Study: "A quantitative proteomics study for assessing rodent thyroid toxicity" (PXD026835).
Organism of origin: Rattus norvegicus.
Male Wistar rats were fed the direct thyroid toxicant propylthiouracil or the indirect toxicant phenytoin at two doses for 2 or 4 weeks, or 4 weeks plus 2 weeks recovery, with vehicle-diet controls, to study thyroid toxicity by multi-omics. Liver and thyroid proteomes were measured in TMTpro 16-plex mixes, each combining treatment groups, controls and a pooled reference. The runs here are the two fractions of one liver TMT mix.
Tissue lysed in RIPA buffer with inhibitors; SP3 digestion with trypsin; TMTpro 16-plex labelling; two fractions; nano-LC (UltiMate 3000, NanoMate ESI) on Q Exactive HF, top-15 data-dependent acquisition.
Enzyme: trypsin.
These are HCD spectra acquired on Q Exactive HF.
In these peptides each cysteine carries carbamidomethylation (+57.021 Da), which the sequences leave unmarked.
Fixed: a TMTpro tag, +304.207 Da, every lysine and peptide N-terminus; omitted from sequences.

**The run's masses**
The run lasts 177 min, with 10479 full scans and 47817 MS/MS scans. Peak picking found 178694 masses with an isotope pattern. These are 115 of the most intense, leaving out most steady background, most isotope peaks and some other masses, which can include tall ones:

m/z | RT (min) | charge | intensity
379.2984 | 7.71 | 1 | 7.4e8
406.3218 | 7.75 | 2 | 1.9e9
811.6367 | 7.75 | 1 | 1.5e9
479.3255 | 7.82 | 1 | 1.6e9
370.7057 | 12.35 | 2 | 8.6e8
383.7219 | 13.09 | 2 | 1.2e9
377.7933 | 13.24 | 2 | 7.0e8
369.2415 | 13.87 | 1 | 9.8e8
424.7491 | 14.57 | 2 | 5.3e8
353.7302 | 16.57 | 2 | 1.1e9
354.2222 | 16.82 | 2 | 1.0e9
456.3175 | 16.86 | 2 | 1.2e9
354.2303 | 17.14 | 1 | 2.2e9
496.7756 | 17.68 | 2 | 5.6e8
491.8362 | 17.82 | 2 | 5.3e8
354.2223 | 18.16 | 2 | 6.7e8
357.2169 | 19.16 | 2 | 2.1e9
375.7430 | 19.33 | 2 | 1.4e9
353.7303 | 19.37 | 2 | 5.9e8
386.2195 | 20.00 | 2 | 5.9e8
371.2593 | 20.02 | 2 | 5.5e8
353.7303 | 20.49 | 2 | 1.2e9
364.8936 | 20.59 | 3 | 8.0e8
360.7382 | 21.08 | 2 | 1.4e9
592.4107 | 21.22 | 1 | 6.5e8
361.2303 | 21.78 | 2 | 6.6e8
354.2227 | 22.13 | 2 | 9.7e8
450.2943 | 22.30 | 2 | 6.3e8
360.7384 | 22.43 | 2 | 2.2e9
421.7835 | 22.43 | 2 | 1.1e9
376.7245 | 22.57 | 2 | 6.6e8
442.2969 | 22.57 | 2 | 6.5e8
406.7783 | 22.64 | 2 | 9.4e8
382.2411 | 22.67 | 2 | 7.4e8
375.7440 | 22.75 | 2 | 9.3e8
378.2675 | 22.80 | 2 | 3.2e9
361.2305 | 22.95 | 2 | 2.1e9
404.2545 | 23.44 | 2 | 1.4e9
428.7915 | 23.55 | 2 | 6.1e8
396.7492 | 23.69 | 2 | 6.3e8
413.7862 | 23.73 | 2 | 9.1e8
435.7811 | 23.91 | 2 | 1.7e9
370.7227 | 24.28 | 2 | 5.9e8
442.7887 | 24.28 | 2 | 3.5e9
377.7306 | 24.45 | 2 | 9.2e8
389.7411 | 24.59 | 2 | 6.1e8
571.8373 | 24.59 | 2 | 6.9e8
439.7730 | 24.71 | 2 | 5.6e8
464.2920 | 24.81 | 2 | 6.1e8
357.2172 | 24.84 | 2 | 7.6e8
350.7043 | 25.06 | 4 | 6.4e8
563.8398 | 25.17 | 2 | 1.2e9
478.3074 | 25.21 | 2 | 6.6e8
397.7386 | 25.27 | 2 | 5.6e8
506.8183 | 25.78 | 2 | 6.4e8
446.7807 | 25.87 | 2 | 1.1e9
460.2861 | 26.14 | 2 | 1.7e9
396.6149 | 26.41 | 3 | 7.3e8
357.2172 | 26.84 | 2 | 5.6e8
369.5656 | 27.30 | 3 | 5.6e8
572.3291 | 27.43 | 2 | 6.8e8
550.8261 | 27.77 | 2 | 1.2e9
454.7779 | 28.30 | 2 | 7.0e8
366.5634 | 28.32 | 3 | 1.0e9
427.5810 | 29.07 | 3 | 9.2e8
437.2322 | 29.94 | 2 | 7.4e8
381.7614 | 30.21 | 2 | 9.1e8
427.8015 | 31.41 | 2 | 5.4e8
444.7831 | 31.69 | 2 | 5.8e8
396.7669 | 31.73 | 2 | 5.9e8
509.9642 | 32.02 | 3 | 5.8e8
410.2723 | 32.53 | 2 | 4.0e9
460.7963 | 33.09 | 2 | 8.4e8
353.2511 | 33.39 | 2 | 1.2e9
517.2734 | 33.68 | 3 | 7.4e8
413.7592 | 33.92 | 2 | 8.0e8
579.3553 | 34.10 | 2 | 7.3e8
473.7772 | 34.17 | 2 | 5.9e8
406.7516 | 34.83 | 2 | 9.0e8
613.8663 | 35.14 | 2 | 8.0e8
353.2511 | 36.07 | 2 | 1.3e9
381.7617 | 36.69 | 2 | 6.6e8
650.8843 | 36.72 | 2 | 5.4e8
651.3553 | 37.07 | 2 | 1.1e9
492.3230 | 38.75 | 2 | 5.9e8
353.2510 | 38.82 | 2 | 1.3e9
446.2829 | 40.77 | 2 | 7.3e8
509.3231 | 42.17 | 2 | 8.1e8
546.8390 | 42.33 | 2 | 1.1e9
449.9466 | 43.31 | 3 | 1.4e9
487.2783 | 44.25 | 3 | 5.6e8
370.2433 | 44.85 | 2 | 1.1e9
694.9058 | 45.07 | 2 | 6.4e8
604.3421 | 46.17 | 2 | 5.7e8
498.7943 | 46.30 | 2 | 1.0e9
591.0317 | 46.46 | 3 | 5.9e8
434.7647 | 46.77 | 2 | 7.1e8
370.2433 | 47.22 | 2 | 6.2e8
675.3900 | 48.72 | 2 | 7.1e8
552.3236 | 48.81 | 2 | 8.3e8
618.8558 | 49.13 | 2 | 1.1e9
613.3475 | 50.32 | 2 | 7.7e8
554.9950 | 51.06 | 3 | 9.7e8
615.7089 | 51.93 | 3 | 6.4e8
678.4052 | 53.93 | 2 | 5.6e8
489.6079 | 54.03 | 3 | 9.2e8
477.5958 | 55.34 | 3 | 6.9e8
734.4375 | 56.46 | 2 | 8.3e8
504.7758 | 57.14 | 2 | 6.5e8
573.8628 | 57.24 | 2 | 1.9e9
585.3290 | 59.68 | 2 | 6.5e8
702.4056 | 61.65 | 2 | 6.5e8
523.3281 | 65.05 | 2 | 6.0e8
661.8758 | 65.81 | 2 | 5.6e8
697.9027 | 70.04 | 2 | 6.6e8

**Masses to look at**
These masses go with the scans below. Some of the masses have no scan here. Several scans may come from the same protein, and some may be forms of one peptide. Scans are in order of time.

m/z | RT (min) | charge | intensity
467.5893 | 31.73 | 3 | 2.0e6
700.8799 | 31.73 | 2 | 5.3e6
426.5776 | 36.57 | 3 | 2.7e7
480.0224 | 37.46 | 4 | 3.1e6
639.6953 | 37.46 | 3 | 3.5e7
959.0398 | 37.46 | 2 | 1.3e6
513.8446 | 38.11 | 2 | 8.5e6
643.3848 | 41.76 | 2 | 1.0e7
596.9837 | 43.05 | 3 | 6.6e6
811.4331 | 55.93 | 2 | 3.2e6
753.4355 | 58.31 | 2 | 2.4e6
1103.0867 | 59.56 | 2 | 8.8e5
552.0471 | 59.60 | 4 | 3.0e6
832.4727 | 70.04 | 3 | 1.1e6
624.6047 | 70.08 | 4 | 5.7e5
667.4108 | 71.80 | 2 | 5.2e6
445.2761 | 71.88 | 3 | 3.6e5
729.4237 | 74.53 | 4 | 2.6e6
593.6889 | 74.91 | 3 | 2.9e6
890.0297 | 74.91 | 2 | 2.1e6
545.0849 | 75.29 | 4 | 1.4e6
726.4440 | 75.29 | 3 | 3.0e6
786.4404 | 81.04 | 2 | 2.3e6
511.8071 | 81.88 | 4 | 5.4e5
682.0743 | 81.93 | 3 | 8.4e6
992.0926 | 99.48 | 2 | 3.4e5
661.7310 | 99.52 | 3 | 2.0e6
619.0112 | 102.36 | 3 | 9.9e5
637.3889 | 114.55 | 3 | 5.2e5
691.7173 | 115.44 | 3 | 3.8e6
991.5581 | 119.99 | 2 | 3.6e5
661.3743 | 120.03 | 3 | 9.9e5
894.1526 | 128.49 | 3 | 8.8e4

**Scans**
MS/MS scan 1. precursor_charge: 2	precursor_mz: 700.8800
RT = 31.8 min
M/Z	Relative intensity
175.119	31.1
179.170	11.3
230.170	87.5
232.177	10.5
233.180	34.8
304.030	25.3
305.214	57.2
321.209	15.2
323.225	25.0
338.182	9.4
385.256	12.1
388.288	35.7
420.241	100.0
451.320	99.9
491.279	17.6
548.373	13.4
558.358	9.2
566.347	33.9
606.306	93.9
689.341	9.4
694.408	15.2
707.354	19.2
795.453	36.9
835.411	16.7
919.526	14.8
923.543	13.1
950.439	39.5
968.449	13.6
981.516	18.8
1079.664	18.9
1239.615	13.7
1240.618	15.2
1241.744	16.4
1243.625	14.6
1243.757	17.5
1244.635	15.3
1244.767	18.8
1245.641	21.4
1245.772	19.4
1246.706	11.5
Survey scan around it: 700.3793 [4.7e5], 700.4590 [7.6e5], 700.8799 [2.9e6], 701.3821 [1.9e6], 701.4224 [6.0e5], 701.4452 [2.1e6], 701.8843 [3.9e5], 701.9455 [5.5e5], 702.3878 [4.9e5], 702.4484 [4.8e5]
Matched peaks: tag ion 305.214 | b1 420.241 | y1 451.320 | b2 491.279 | y2 566.347 | b3 606.306 | b4-H2O 689.341 | y3 694.408 | b4 707.354 | y4 795.453 | b5 835.411 | b6 950.439 | y6 981.516
Suggested sequence: DADTQDK (0.99)
Protein: Bifunctional UDP-N-acetylglucosamine 2-epimerase/N-acetylmannosamine kinase (Gne, O35826)

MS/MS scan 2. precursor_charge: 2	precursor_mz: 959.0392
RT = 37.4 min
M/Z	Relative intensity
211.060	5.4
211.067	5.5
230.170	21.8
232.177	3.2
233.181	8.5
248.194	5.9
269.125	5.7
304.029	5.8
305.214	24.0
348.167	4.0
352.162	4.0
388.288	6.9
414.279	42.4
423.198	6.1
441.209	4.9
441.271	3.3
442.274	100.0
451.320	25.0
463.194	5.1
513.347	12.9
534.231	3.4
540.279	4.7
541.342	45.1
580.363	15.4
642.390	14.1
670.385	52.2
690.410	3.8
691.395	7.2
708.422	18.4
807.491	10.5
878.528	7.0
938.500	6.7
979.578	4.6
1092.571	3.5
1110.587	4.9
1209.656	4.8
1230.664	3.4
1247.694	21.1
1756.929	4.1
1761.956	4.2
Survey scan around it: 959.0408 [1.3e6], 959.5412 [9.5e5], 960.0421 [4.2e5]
Matched peaks: internal PGN 269.125 | tag ion 305.214 | a1 414.279 | internal PGNTA 441.209 | b1 442.274 | y1 451.320 | a2 513.347 | internal PGNTAV 540.279 | b2 541.342 | y2 580.363 | a3 642.390 | b3 670.385 | y3-H2O 690.410 | y3-NH3 691.395 | y3 708.422 | y4 807.491 | y5 878.528 | b6 938.500 | y6 979.578 | b8-H2O 1092.571 | b8 1110.587 | b9 1209.656 | y9-NH3 1230.664 | y9 1247.694
Suggested sequence: HVEPGNTAVQEK (0.99)
Protein: Hydroxyacylglutathione hydrolase, mitochondrial (Hagh, A6HCX7)

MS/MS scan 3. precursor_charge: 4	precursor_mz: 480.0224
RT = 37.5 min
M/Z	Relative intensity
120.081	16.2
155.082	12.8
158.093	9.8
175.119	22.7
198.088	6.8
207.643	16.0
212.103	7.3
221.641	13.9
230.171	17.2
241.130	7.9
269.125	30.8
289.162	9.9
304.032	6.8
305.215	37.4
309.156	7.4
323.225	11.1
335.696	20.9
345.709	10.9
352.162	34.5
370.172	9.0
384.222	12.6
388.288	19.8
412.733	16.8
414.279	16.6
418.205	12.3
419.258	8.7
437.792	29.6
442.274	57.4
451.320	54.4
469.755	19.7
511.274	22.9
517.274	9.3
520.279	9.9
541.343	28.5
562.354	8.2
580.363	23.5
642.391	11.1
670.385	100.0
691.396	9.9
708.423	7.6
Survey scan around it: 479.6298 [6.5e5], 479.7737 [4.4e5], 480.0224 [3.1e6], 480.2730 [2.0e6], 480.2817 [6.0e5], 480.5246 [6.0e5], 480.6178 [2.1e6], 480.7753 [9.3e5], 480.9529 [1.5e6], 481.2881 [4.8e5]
Same neutral mass as scan 2, in a different charge state and at about the same time. The peaks in common include that scan's b1, b2, b3, y1, y2 and y3.
Matched peaks: internal PG 155.082 | b1^2 221.641 | internal PGN 269.125 | tag ion 305.215 | b3^2 335.696 | y3-H2O^2 345.709 | internal PGNT 370.172 | b4^2 384.222 | b5^2 412.733 | a1 414.279 | b1 442.274 | y1 451.320 | b6^2 469.755 | b7-H2O^2 511.274 | b7^2 520.279 | b2 541.343 | y2-H2O 562.354 | y2 580.363 | a3 642.391 | b3 670.385 | y3-NH3 691.396 | y3 708.423
Suggested sequence: HVEPGNTAVQEK (0.99)
Protein: Hydroxyacylglutathione hydrolase, mitochondrial (Hagh, A6HCX7)

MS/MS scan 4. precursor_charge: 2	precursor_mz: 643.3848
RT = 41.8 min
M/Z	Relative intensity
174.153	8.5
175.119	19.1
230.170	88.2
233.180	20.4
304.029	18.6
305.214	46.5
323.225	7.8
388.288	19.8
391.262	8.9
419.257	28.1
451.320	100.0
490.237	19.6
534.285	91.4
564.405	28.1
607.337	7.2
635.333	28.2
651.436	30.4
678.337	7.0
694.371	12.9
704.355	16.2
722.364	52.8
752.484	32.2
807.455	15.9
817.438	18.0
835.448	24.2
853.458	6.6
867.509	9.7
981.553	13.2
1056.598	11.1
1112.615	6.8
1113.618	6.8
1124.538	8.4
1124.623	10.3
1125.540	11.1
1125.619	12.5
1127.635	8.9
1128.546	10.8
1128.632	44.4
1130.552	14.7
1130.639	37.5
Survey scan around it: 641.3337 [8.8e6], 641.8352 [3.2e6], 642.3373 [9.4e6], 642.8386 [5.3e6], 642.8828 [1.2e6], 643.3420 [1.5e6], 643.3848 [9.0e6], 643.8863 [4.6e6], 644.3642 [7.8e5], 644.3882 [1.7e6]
Matched peaks: nothing assigned
Suggested sequence: no reliable match

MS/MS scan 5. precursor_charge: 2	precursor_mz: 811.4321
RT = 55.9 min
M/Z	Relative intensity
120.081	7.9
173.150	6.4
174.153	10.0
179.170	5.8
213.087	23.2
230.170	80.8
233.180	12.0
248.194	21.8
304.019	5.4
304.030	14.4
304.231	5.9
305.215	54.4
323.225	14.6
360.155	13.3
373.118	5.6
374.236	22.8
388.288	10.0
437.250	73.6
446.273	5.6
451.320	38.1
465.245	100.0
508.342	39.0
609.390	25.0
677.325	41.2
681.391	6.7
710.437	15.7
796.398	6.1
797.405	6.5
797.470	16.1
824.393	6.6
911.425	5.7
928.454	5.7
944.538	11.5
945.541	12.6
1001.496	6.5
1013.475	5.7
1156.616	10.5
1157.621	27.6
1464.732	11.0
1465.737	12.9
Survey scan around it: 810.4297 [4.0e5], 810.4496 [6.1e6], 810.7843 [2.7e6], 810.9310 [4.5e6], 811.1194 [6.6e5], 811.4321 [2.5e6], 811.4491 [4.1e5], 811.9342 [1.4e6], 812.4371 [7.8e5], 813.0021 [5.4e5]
Matched peaks: nothing assigned
Suggested sequence: unassigned

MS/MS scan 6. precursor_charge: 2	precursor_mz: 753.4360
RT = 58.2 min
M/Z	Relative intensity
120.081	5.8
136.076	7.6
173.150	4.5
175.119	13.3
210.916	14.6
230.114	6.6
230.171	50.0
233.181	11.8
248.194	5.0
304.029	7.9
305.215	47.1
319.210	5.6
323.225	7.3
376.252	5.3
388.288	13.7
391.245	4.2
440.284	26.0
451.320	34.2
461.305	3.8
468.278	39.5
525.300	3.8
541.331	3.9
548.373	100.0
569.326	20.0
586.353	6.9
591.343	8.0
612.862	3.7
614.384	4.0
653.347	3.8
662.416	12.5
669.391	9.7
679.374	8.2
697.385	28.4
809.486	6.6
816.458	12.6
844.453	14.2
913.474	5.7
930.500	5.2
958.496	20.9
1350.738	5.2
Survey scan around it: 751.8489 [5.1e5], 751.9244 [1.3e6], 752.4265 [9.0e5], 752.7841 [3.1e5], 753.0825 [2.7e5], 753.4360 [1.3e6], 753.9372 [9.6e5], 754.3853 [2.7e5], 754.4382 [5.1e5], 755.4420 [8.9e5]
Matched peaks: immonium F 120.081 | immonium Y 136.076 | internal TQ 230.114 | tag ion 305.215 | a1 440.284 | y1 451.320 | b1 468.278 | a2 541.331 | y2 548.373 | b2 569.326 | y3 662.416 | a3 669.391 | b3-H2O 679.374 | b3 697.385 | y4 809.486 | a4 816.458 | b4 844.453 | a5 930.500 | b5 958.496
Suggested sequence: YTQFNPK (0.99)
Protein: Bifunctional UDP-N-acetylglucosamine 2-epimerase/N-acetylmannosamine kinase (Gne, O35826)

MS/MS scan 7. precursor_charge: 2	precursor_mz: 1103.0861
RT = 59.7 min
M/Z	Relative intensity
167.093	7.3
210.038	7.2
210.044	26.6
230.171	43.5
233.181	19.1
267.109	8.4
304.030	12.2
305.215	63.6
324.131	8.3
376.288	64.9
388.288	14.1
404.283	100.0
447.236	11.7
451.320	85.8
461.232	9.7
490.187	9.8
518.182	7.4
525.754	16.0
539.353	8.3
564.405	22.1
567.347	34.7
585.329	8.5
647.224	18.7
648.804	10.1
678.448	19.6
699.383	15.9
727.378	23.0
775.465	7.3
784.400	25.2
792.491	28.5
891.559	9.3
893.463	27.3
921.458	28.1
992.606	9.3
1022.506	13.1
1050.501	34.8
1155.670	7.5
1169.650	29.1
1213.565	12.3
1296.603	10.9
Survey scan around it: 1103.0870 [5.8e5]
Matched peaks: internal HE 267.109 | tag ion 305.215 | internal GHE 324.131 | a1 376.288 | b1 404.283 | y1 451.320 | internal YCGH 518.182 | b6^2 525.754 | a2 539.353 | y2 564.405 | b2 567.347 | b8-H2O^2 648.804 | y3 678.448 | a3 699.383 | b3 727.378 | y4-NH3 775.465 | b4 784.400 | y4 792.491 | y5 891.559 | a5 893.463 | b5 921.458 | y6 992.606 | a6 1022.506 | b6 1050.501 | y7 1155.670 | b7 1213.565 | b8-H2O 1296.603
Suggested sequence: VYCGHEYTVNNLK (0.99)
Protein: Hydroxyacylglutathione hydrolase, mitochondrial (Hagh, A6HCX7)

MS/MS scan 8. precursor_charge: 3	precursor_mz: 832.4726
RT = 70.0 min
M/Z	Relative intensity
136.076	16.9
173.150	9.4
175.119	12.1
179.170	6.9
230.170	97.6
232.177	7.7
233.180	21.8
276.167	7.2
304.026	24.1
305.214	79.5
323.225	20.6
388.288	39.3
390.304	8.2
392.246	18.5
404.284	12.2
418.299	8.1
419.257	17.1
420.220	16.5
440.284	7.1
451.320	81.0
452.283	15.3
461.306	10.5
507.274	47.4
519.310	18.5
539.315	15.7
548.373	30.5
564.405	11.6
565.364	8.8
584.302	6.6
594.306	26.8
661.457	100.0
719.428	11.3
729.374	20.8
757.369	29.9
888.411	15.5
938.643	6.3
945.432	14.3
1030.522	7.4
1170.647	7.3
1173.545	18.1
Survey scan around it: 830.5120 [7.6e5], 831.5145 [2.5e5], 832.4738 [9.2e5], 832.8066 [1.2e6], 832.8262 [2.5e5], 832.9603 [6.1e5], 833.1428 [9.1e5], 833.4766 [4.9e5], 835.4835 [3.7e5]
Matched peaks: immonium Y 136.076 | tag ion 305.214 | b1 392.246 | y1 451.320 | b2 507.274 | y2 564.405 | b3 594.306 | y3 661.457 | a4 729.374 | b4 757.369 | b5 888.411 | b6 945.432 | b8 1173.545
Suggested sequence: SDSYMGLDQTKPLK (0.99)
Protein: SEC63 homolog, protein translocation regulator (Sec63, A0A8I5ZYJ9)

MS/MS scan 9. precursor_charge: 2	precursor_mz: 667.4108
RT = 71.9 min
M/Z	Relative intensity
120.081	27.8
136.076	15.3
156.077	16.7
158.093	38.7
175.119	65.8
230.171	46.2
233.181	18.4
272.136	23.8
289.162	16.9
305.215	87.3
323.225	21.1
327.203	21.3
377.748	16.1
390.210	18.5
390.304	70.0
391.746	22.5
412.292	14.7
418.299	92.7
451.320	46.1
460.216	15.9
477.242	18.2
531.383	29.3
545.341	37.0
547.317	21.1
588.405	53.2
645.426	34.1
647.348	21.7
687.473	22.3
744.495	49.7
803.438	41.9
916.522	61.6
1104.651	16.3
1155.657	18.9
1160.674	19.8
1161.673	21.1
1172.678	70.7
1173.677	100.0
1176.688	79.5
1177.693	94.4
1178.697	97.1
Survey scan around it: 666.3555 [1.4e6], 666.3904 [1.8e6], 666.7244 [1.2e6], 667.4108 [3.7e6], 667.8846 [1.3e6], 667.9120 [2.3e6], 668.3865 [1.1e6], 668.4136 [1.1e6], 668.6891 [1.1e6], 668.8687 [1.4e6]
Matched peaks: y1-NH3 158.093 | y1 175.119 | y3-NH3 272.136 | y3 289.162 | tag ion 305.215 | internal LGVG 327.203 | y4 390.210 | a1 390.304 | b1 418.299 | y5-NH3 460.216 | y5 477.242 | b2 531.383 | b3 588.405 | y7 647.348 | b4 687.473 | b5 744.495 | y9 803.438 | y10 916.522
Suggested sequence: ILGVGISTGGR (0.99)
Protein: Bifunctional UDP-N-acetylglucosamine 2-epimerase/N-acetylmannosamine kinase (Gne, O35826)

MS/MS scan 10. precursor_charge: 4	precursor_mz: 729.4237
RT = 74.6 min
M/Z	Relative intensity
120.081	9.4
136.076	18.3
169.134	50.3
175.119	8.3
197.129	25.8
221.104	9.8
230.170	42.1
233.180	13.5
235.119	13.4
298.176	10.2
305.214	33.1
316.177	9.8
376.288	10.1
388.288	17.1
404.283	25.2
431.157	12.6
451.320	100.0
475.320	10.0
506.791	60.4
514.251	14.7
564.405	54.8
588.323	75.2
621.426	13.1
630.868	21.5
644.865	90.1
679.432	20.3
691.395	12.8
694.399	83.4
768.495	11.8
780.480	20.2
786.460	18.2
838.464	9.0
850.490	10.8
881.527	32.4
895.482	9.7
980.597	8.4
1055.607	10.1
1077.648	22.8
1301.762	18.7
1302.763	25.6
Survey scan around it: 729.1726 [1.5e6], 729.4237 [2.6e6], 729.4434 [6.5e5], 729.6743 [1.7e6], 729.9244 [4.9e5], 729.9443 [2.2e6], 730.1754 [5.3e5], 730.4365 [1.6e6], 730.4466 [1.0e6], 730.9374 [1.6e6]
Matched peaks: immonium Y 136.076 | internal PV-CO 169.134 | internal PV 197.129 | internal HP 235.119 | internal PVT 298.176 | tag ion 305.214 | y1 451.320 | b3^2 506.791 | internal PVTTD 514.251 | y2 564.405 | b4^2 588.323 | b5^2 644.865 | y3 679.432 | b6^2 694.399 | y4 780.480 | b8^2 786.460 | b9^2 850.490 | y5 881.527 | y6 980.597 | y7 1077.648
Suggested sequence: CKDYIVALQHPVTTDIK isolated at M+1 (0.99)
Protein: Bifunctional UDP-N-acetylglucosamine 2-epimerase/N-acetylmannosamine kinase (Gne, O35826)

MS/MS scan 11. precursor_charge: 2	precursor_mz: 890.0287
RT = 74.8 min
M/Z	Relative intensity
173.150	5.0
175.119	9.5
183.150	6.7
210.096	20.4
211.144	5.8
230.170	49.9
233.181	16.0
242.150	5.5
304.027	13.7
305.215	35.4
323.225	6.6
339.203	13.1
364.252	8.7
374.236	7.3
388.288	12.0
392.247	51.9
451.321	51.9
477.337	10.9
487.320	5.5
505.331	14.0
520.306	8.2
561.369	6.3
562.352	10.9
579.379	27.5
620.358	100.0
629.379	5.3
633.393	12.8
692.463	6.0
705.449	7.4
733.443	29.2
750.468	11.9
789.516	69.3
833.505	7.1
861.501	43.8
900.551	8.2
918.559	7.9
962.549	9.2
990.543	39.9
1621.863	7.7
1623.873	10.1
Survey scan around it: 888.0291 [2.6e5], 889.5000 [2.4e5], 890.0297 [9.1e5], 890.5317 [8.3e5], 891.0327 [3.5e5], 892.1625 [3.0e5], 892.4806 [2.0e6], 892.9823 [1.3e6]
Matched peaks: internal PL-CO 183.150 | internal PL 211.144 | internal LQ 242.150 | tag ion 305.215 | internal PLQ 339.203 | a1 364.252 | b1 392.247 | y1 451.321 | a2 477.337 | b2-H2O 487.320 | b2 505.331 | y2-H2O 561.369 | y2-NH3 562.352 | y2 579.379 | b3 620.358 | y3 692.463 | a4 705.449 | b4 733.443 | y4 789.516 | a5 833.505 | b5 861.501 | y5-H2O 900.551 | y5 918.559 | a6 962.549 | b6 990.543
Suggested sequence: SIDLQEPLQK (0.99)
Protein: Bifunctional UDP-N-acetylglucosamine 2-epimerase/N-acetylmannosamine kinase (Gne, O35826)

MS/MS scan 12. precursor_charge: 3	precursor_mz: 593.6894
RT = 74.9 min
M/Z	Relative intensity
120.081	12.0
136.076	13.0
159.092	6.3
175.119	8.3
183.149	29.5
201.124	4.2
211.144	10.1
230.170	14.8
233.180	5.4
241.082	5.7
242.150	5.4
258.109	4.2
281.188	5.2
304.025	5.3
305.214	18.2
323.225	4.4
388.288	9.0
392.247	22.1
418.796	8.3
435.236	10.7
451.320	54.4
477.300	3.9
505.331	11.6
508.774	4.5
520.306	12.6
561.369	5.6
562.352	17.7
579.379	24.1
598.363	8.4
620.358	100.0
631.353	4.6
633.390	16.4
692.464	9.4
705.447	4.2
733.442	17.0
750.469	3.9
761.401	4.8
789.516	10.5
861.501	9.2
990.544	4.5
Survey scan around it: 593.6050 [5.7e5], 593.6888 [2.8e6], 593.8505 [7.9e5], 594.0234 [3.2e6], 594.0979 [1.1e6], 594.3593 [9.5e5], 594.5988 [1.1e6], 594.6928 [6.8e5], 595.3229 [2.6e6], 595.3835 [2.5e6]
Same neutral mass as scan 11, at another charge and at about the same time. Recurring here: scan 11's b3, b4, b5, b6, y1, y2, y3 and y4.
Matched peaks: internal PL-CO 183.149 | internal PL 211.144 | internal LQ 242.150 | internal QE 258.109 | tag ion 305.214 | b1 392.247 | y1 451.320 | b2 505.331 | y2-H2O 561.369 | y2-NH3 562.352 | y2 579.379 | b3 620.358 | y3 692.464 | a4 705.447 | b4 733.442 | y4 789.516 | b5 861.501 | b6 990.544
Suggested sequence: SIDLQEPLQK (0.99)
Protein: Bifunctional UDP-N-acetylglucosamine 2-epimerase/N-acetylmannosamine kinase (Gne, O35826)

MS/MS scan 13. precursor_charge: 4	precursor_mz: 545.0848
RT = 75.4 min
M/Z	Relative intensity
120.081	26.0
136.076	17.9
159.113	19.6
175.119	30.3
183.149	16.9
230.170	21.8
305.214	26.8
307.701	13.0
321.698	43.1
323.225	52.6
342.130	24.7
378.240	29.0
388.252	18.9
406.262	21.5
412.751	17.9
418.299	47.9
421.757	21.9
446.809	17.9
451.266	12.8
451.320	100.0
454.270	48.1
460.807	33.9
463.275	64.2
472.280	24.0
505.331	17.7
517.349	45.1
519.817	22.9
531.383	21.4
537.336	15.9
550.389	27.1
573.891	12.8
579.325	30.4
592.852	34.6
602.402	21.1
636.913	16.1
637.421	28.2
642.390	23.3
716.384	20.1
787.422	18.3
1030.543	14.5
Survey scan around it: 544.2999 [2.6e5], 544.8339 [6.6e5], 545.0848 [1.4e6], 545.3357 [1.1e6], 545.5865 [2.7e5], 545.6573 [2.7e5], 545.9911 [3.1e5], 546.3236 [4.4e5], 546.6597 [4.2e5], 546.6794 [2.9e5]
Matched peaks: tag ion 305.214 | b3^2 321.698 | b4^2 378.240 | b5-H2O^2 412.751 | b5^2 421.757 | y1 451.320 | b6-H2O^2 463.275 | b6^2 472.280 | b2 505.331 | b7-H2O^2 519.817 | y2 550.389 | b8^2 592.852 | y3 637.421 | b3 642.390
Suggested sequence: VTHLSTLQVGSLSVK (0.95)
Protein: Hydroxyacylglutathione hydrolase, mitochondrial (Hagh, A6HCX7)

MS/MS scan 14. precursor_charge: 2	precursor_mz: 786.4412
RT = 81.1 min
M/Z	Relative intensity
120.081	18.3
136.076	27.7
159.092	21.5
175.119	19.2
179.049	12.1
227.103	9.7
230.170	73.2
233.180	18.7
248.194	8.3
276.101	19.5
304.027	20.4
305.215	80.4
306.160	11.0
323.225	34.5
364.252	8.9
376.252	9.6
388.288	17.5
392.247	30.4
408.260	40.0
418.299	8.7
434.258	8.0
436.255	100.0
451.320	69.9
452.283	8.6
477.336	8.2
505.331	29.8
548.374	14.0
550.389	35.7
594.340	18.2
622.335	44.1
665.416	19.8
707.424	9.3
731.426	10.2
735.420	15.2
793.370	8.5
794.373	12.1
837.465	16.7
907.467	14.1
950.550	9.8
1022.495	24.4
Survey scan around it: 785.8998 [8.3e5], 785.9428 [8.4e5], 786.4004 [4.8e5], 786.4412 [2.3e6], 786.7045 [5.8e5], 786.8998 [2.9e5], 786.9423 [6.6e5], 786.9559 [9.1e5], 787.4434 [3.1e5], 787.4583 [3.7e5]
Matched peaks: immonium W 159.092 | tag ion 305.215 | a1 408.260 | b1 436.255 | y1 451.320 | y2 550.389 | a2 594.340 | b2 622.335 | y3 665.416 | a3 707.424 | b3 735.420 | y5 837.465 | b5 907.467 | y6 950.550 | b6 1022.495
Suggested sequence: MWLGDDVK (0.99)
Protein: Bifunctional UDP-N-acetylglucosamine 2-epimerase/N-acetylmannosamine kinase (Gne, O35826)

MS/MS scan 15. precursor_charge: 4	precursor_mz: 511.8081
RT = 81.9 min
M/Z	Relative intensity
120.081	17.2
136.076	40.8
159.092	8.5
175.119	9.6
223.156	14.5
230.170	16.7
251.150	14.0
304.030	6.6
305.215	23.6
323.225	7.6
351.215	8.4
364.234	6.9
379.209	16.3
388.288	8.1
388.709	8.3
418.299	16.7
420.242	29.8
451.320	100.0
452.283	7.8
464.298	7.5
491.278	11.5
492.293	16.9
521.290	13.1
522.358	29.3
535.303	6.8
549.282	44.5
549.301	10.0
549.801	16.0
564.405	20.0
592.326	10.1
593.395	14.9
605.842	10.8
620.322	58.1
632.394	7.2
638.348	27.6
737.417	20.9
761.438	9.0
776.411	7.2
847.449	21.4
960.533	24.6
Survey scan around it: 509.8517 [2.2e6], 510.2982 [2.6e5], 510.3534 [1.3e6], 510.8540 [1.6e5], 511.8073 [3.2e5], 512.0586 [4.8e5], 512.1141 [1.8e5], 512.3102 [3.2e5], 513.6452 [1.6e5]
Matched peaks: internal LH-CO 223.156 | internal LH 251.150 | tag ion 305.215 | internal LHL 364.234 | internal GALH 379.209 | b1 420.242 | y1 451.320 | internal HLIQ 492.293 | a2 521.290 | y2 522.358 | b2 549.282 | b8^2 549.301 | a3 592.326 | y3 593.395 | b9^2 605.842 | b3 620.322 | b5 776.411 | b6 847.449 | b7 960.533
Suggested sequence: DEAVGALHLIQAAK (0.99)
Protein: Bifunctional UDP-N-acetylglucosamine 2-epimerase/N-acetylmannosamine kinase (Gne, O35826)

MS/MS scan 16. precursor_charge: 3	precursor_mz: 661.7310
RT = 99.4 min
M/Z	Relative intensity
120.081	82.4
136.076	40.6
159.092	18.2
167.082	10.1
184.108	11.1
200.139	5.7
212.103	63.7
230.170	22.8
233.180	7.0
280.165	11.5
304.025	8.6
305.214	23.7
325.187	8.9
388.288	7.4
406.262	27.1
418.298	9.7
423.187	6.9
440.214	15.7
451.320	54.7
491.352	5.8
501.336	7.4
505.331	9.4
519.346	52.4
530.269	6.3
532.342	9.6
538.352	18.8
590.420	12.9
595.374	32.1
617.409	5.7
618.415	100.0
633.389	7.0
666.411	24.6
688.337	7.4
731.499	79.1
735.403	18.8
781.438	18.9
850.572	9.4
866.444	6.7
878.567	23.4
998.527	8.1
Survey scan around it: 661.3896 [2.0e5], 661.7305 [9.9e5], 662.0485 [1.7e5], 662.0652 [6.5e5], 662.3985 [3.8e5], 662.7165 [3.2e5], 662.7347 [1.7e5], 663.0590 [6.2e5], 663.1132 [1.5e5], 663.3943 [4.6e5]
Matched peaks: immonium F 120.081 | internal PN-CO 184.108 | internal PN 212.103 | tag ion 305.214 | internal PNI 325.187 | b1 406.262 | internal PNID 440.214 | y1 451.320 | a2 491.352 | b2-H2O 501.336 | b2 519.346 | y2 538.352 | a3 590.420 | y3 595.374 | b3 618.415 | y4 666.411 | b4 731.499 | y5 781.438 | a5 850.572 | b5 878.567
Suggested sequence: TLVLFPNIDAGSK (0.99)
Protein: Bifunctional UDP-N-acetylglucosamine 2-epimerase/N-acetylmannosamine kinase (Gne, O35826)

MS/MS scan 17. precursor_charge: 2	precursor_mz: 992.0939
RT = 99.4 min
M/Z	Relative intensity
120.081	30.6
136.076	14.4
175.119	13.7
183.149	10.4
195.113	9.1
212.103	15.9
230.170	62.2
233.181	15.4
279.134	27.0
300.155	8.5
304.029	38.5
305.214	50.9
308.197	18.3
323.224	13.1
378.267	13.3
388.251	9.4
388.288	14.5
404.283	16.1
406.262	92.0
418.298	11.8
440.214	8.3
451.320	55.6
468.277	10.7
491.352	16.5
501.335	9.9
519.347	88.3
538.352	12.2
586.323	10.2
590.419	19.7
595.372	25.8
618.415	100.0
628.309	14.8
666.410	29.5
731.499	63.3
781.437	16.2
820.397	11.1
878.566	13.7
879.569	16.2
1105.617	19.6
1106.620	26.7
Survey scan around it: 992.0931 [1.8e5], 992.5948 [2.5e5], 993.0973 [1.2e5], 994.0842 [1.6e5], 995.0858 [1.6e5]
The same neutral mass as scan 16, in a different charge state and at about the same time. The peaks in common include that scan's b3, b4, b5, y1, y2, y3, y4 and y5.
Matched peaks: immonium F 120.081 | internal PN 212.103 | internal IDA 300.155 | tag ion 305.214 | a1 378.267 | b1 406.262 | internal PNID 440.214 | y1 451.320 | a2 491.352 | b2-H2O 501.335 | b2 519.347 | y2 538.352 | a3 590.419 | y3 595.372 | b3 618.415 | y4 666.410 | b4 731.499 | y5 781.437 | b5 878.566 | y8 1105.617 | y8 13C 1106.620
Suggested sequence: TLVLFPNIDAGSK (0.99)
Protein: Bifunctional UDP-N-acetylglucosamine 2-epimerase/N-acetylmannosamine kinase (Gne, O35826)

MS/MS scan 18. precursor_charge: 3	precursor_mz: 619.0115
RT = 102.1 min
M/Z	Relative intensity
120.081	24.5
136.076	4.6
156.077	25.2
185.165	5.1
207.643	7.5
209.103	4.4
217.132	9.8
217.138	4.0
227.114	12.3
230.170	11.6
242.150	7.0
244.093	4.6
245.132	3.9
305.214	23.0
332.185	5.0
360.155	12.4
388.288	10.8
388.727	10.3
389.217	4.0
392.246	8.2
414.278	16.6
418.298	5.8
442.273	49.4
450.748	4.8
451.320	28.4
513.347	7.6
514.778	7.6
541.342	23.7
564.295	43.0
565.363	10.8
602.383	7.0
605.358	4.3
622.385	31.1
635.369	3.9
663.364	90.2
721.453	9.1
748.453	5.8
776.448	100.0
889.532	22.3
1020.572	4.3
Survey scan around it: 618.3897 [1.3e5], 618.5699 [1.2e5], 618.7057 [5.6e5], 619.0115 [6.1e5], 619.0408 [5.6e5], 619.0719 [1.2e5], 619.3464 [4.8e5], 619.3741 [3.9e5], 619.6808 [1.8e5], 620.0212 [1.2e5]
Matched peaks: immonium F 120.081 | y1 156.077 | y2-H2O 209.103 | y2 227.114 | tag ion 305.214 | internal PFD 360.155 | internal QFI 389.217 | a1 414.278 | b1 442.273 | b5^2 450.748 | a2 513.347 | b6^2 514.778 | b2 541.342
Suggested sequence: HVPFDQFIQLVAH (0.99)
Protein: Bifunctional UDP-N-acetylglucosamine 2-epimerase/N-acetylmannosamine kinase (Gne, O35826)

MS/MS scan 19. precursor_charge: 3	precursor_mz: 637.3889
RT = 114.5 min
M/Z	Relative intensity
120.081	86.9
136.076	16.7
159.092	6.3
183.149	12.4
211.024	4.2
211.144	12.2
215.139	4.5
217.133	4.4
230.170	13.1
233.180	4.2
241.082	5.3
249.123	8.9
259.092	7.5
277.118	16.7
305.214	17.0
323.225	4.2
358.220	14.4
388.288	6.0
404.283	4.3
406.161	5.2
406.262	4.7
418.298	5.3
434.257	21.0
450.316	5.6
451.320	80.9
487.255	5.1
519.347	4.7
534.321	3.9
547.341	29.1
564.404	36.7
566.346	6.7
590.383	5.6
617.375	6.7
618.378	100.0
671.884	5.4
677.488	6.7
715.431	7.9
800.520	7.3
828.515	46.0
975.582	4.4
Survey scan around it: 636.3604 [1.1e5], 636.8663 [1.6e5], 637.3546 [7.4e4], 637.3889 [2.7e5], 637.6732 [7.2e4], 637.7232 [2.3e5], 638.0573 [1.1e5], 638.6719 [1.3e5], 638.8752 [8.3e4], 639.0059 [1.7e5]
Matched peaks: immonium F 120.081 | internal PL-CO 183.149 | internal PL 211.144 | internal EE-H2O 241.082 | internal FE-CO 249.123 | internal EE 259.092 | internal FE 277.118 | tag ion 305.214 | internal FEE 406.161 | a1 406.262 | b1 434.257 | y1 451.320 | internal PLFE 487.255 | a2 519.347 | b2 547.341 | y2 564.404 | a3 590.383 | b3 618.378 | y3 677.488 | b4 715.431 | a5 800.520 | b5 828.515 | b6 975.582
Suggested sequence: ELAPLFEELIK (0.99)
Protein: Ragulator complex protein LAMTOR3 (Lamtor3, Q5U204)

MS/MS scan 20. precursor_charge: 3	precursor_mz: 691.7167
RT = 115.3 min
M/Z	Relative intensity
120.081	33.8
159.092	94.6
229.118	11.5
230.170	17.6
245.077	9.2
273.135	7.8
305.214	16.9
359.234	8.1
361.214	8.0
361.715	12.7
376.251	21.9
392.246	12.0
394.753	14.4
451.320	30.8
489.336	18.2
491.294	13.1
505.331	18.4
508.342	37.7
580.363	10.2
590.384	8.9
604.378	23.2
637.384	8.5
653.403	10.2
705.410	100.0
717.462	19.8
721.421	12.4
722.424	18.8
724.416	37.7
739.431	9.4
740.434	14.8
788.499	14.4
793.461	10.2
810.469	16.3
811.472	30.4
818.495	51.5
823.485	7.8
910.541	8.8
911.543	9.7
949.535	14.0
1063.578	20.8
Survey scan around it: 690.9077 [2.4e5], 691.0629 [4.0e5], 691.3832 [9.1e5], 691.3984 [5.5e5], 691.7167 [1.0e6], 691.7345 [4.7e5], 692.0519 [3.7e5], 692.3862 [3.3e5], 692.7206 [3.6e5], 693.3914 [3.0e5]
Matched peaks: nothing assigned
Suggested sequence: unassigned

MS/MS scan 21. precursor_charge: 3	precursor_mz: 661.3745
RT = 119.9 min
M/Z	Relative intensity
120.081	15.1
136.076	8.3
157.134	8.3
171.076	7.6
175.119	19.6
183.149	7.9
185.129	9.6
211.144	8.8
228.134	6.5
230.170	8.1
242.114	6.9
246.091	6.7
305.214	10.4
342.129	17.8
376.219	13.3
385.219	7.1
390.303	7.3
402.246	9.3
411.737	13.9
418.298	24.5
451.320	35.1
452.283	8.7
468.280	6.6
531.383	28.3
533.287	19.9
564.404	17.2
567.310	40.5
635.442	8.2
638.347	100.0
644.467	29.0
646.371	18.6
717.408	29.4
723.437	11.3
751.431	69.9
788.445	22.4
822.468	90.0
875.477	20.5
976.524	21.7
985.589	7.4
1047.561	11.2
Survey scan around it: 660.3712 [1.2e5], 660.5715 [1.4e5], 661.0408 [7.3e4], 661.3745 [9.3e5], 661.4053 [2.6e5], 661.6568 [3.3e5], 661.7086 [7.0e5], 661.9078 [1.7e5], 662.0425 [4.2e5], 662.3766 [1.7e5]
Matched peaks: immonium F 120.081 | internal AL-CO 157.134 | y1 175.119 | internal AL 185.129 | internal NI 228.134 | internal MN 246.091 | tag ion 305.214 | y3-NH3 385.219 | y3 402.246 | b1 452.283 | y4 533.287 | b2 567.310 | b3 638.347 | y5 646.371 | y6 717.408 | a4 723.437 | b4 751.431 | y7 788.445 | b5 822.468 | y8 875.477 | y9 976.524 | y10 1047.561
Suggested sequence: FDALALATSAALMNIR (0.99)
Protein: Bifunctional UDP-N-acetylglucosamine 2-epimerase/N-acetylmannosamine kinase (Gne, O35826)

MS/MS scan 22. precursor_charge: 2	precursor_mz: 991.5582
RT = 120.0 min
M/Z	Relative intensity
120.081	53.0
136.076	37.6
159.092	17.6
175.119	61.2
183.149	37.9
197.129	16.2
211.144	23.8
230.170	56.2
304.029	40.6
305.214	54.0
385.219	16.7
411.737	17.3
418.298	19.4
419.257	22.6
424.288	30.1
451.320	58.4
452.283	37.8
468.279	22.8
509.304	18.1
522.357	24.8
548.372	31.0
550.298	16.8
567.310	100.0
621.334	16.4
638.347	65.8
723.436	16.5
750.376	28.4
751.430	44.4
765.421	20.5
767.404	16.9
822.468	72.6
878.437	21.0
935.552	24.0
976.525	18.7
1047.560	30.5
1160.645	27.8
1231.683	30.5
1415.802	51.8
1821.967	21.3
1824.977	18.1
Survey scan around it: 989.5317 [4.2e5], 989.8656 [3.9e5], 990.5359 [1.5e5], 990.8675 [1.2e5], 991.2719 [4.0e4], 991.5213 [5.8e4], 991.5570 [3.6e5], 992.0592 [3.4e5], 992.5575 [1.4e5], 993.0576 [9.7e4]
The same neutral mass as scan 21, at another charge and at about the same time. Shared peaks include that scan's b1, b2, b3, b4, b5, y1, y9 and y10.
Matched peaks: immonium F 120.081 | y1 175.119 | tag ion 305.214 | y3-NH3 385.219 | a1 424.288 | b1 452.283 | b2 567.310 | b3 638.347 | a4 723.436 | b4 751.430 | b5 822.468 | b6 935.552 | y9 976.525 | y10 1047.560 | y11 1160.645 | y12 1231.683 | y14 1415.802
Suggested sequence: FDALALATSAALMNIR (0.99)
Protein: Bifunctional UDP-N-acetylglucosamine 2-epimerase/N-acetylmannosamine kinase (Gne, O35826)

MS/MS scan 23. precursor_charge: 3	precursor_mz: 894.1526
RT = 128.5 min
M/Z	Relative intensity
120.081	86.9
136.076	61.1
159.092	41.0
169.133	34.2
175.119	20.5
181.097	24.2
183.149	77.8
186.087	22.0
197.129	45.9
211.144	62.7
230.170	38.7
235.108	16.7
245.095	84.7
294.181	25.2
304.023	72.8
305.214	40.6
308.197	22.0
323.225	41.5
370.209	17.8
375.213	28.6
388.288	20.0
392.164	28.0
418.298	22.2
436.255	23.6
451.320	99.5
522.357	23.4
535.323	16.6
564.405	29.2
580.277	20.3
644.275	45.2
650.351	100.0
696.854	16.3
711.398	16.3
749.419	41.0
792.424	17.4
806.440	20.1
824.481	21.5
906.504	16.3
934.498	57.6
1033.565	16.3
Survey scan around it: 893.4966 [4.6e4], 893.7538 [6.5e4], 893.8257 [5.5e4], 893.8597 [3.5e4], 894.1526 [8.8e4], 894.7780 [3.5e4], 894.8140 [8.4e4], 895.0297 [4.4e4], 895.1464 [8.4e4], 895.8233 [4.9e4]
Matched peaks: immonium F 120.081 | immonium Y 136.076 | tag ion 305.214 | y1 451.320 | y2 564.405 | b4 792.424 | b6 1033.565
Suggested sequence: QMDLLQEFYETTLEALK (0.50) or something else (0.50)
Protein: COP9 signalosome complex subunit 2 (Cops2, P61203), if the peptide is right

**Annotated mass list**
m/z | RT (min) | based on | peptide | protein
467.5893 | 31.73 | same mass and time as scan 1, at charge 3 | DADTQDK | Gne
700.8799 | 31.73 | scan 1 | DADTQDK | Gne
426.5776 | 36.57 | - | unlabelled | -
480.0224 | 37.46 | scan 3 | HVEPGNTAVQEK | Hagh
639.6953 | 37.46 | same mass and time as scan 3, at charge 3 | HVEPGNTAVQEK | Hagh
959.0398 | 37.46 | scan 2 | HVEPGNTAVQEK | Hagh
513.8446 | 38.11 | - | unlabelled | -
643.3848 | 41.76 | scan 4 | unlabelled | -
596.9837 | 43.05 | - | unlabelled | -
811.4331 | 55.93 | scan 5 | unlabelled | -
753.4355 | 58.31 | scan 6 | YTQFNPK | Gne
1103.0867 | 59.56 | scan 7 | VYCGHEYTVNNLK | Hagh
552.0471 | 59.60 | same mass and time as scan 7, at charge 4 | VYCGHEYTVNNLK | Hagh
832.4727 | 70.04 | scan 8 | SDSYMGLDQTKPLK | Sec63
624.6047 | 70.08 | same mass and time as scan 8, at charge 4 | SDSYMGLDQTKPLK | Sec63
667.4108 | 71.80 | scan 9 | ILGVGISTGGR | Gne
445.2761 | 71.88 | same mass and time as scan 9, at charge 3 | ILGVGISTGGR | Gne
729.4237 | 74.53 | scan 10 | CKDYIVALQHPVTTDIK isolated at M+1 | Gne
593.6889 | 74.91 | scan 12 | SIDLQEPLQK | Gne
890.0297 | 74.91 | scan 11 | SIDLQEPLQK | Gne
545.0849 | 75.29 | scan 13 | VTHLSTLQVGSLSVK | Hagh
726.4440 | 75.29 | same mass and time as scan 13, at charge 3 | VTHLSTLQVGSLSVK | Hagh
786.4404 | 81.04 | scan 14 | MWLGDDVK | Gne
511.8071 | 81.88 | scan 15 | DEAVGALHLIQAAK | Gne
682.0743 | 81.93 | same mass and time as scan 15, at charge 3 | DEAVGALHLIQAAK | Gne
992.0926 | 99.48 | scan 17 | TLVLFPNIDAGSK | Gne
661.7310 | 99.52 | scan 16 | TLVLFPNIDAGSK | Gne
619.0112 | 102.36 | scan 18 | HVPFDQFIQLVAH | Gne
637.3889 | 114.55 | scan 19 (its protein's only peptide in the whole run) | ELAPLFEELIK | Lamtor3 (rests on one peptide)
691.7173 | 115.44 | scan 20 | unlabelled | -
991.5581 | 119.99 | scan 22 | FDALALATSAALMNIR | Gne
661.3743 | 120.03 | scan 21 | FDALALATSAALMNIR | Gne
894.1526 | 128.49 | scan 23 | QMDLLQEFYETTLEALK (uncertain) | Cops2, if the peptide is right

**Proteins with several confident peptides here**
- Scans 1, 6, 9, 10, 11, 12, 14, 15, 16, 17, 18, 21 and 22: 10 peptides of Bifunctional UDP-N-acetylglucosamine 2-epimerase/N-acetylmannosamine kinase (Gne, O35826). These scans cover residues 114-129, 203-227, 247-259, 281-293, 336-342, 376-385, 434-440, 467-477 and 619-632 of its 722 residues.
- Scans 2, 3, 7 and 13: 3 peptides of Hydroxyacylglutathione hydrolase, mitochondrial (Hagh, A6HCX7). These scans cover residues 138-152, 218-230 and 234-245 of its 309 residues.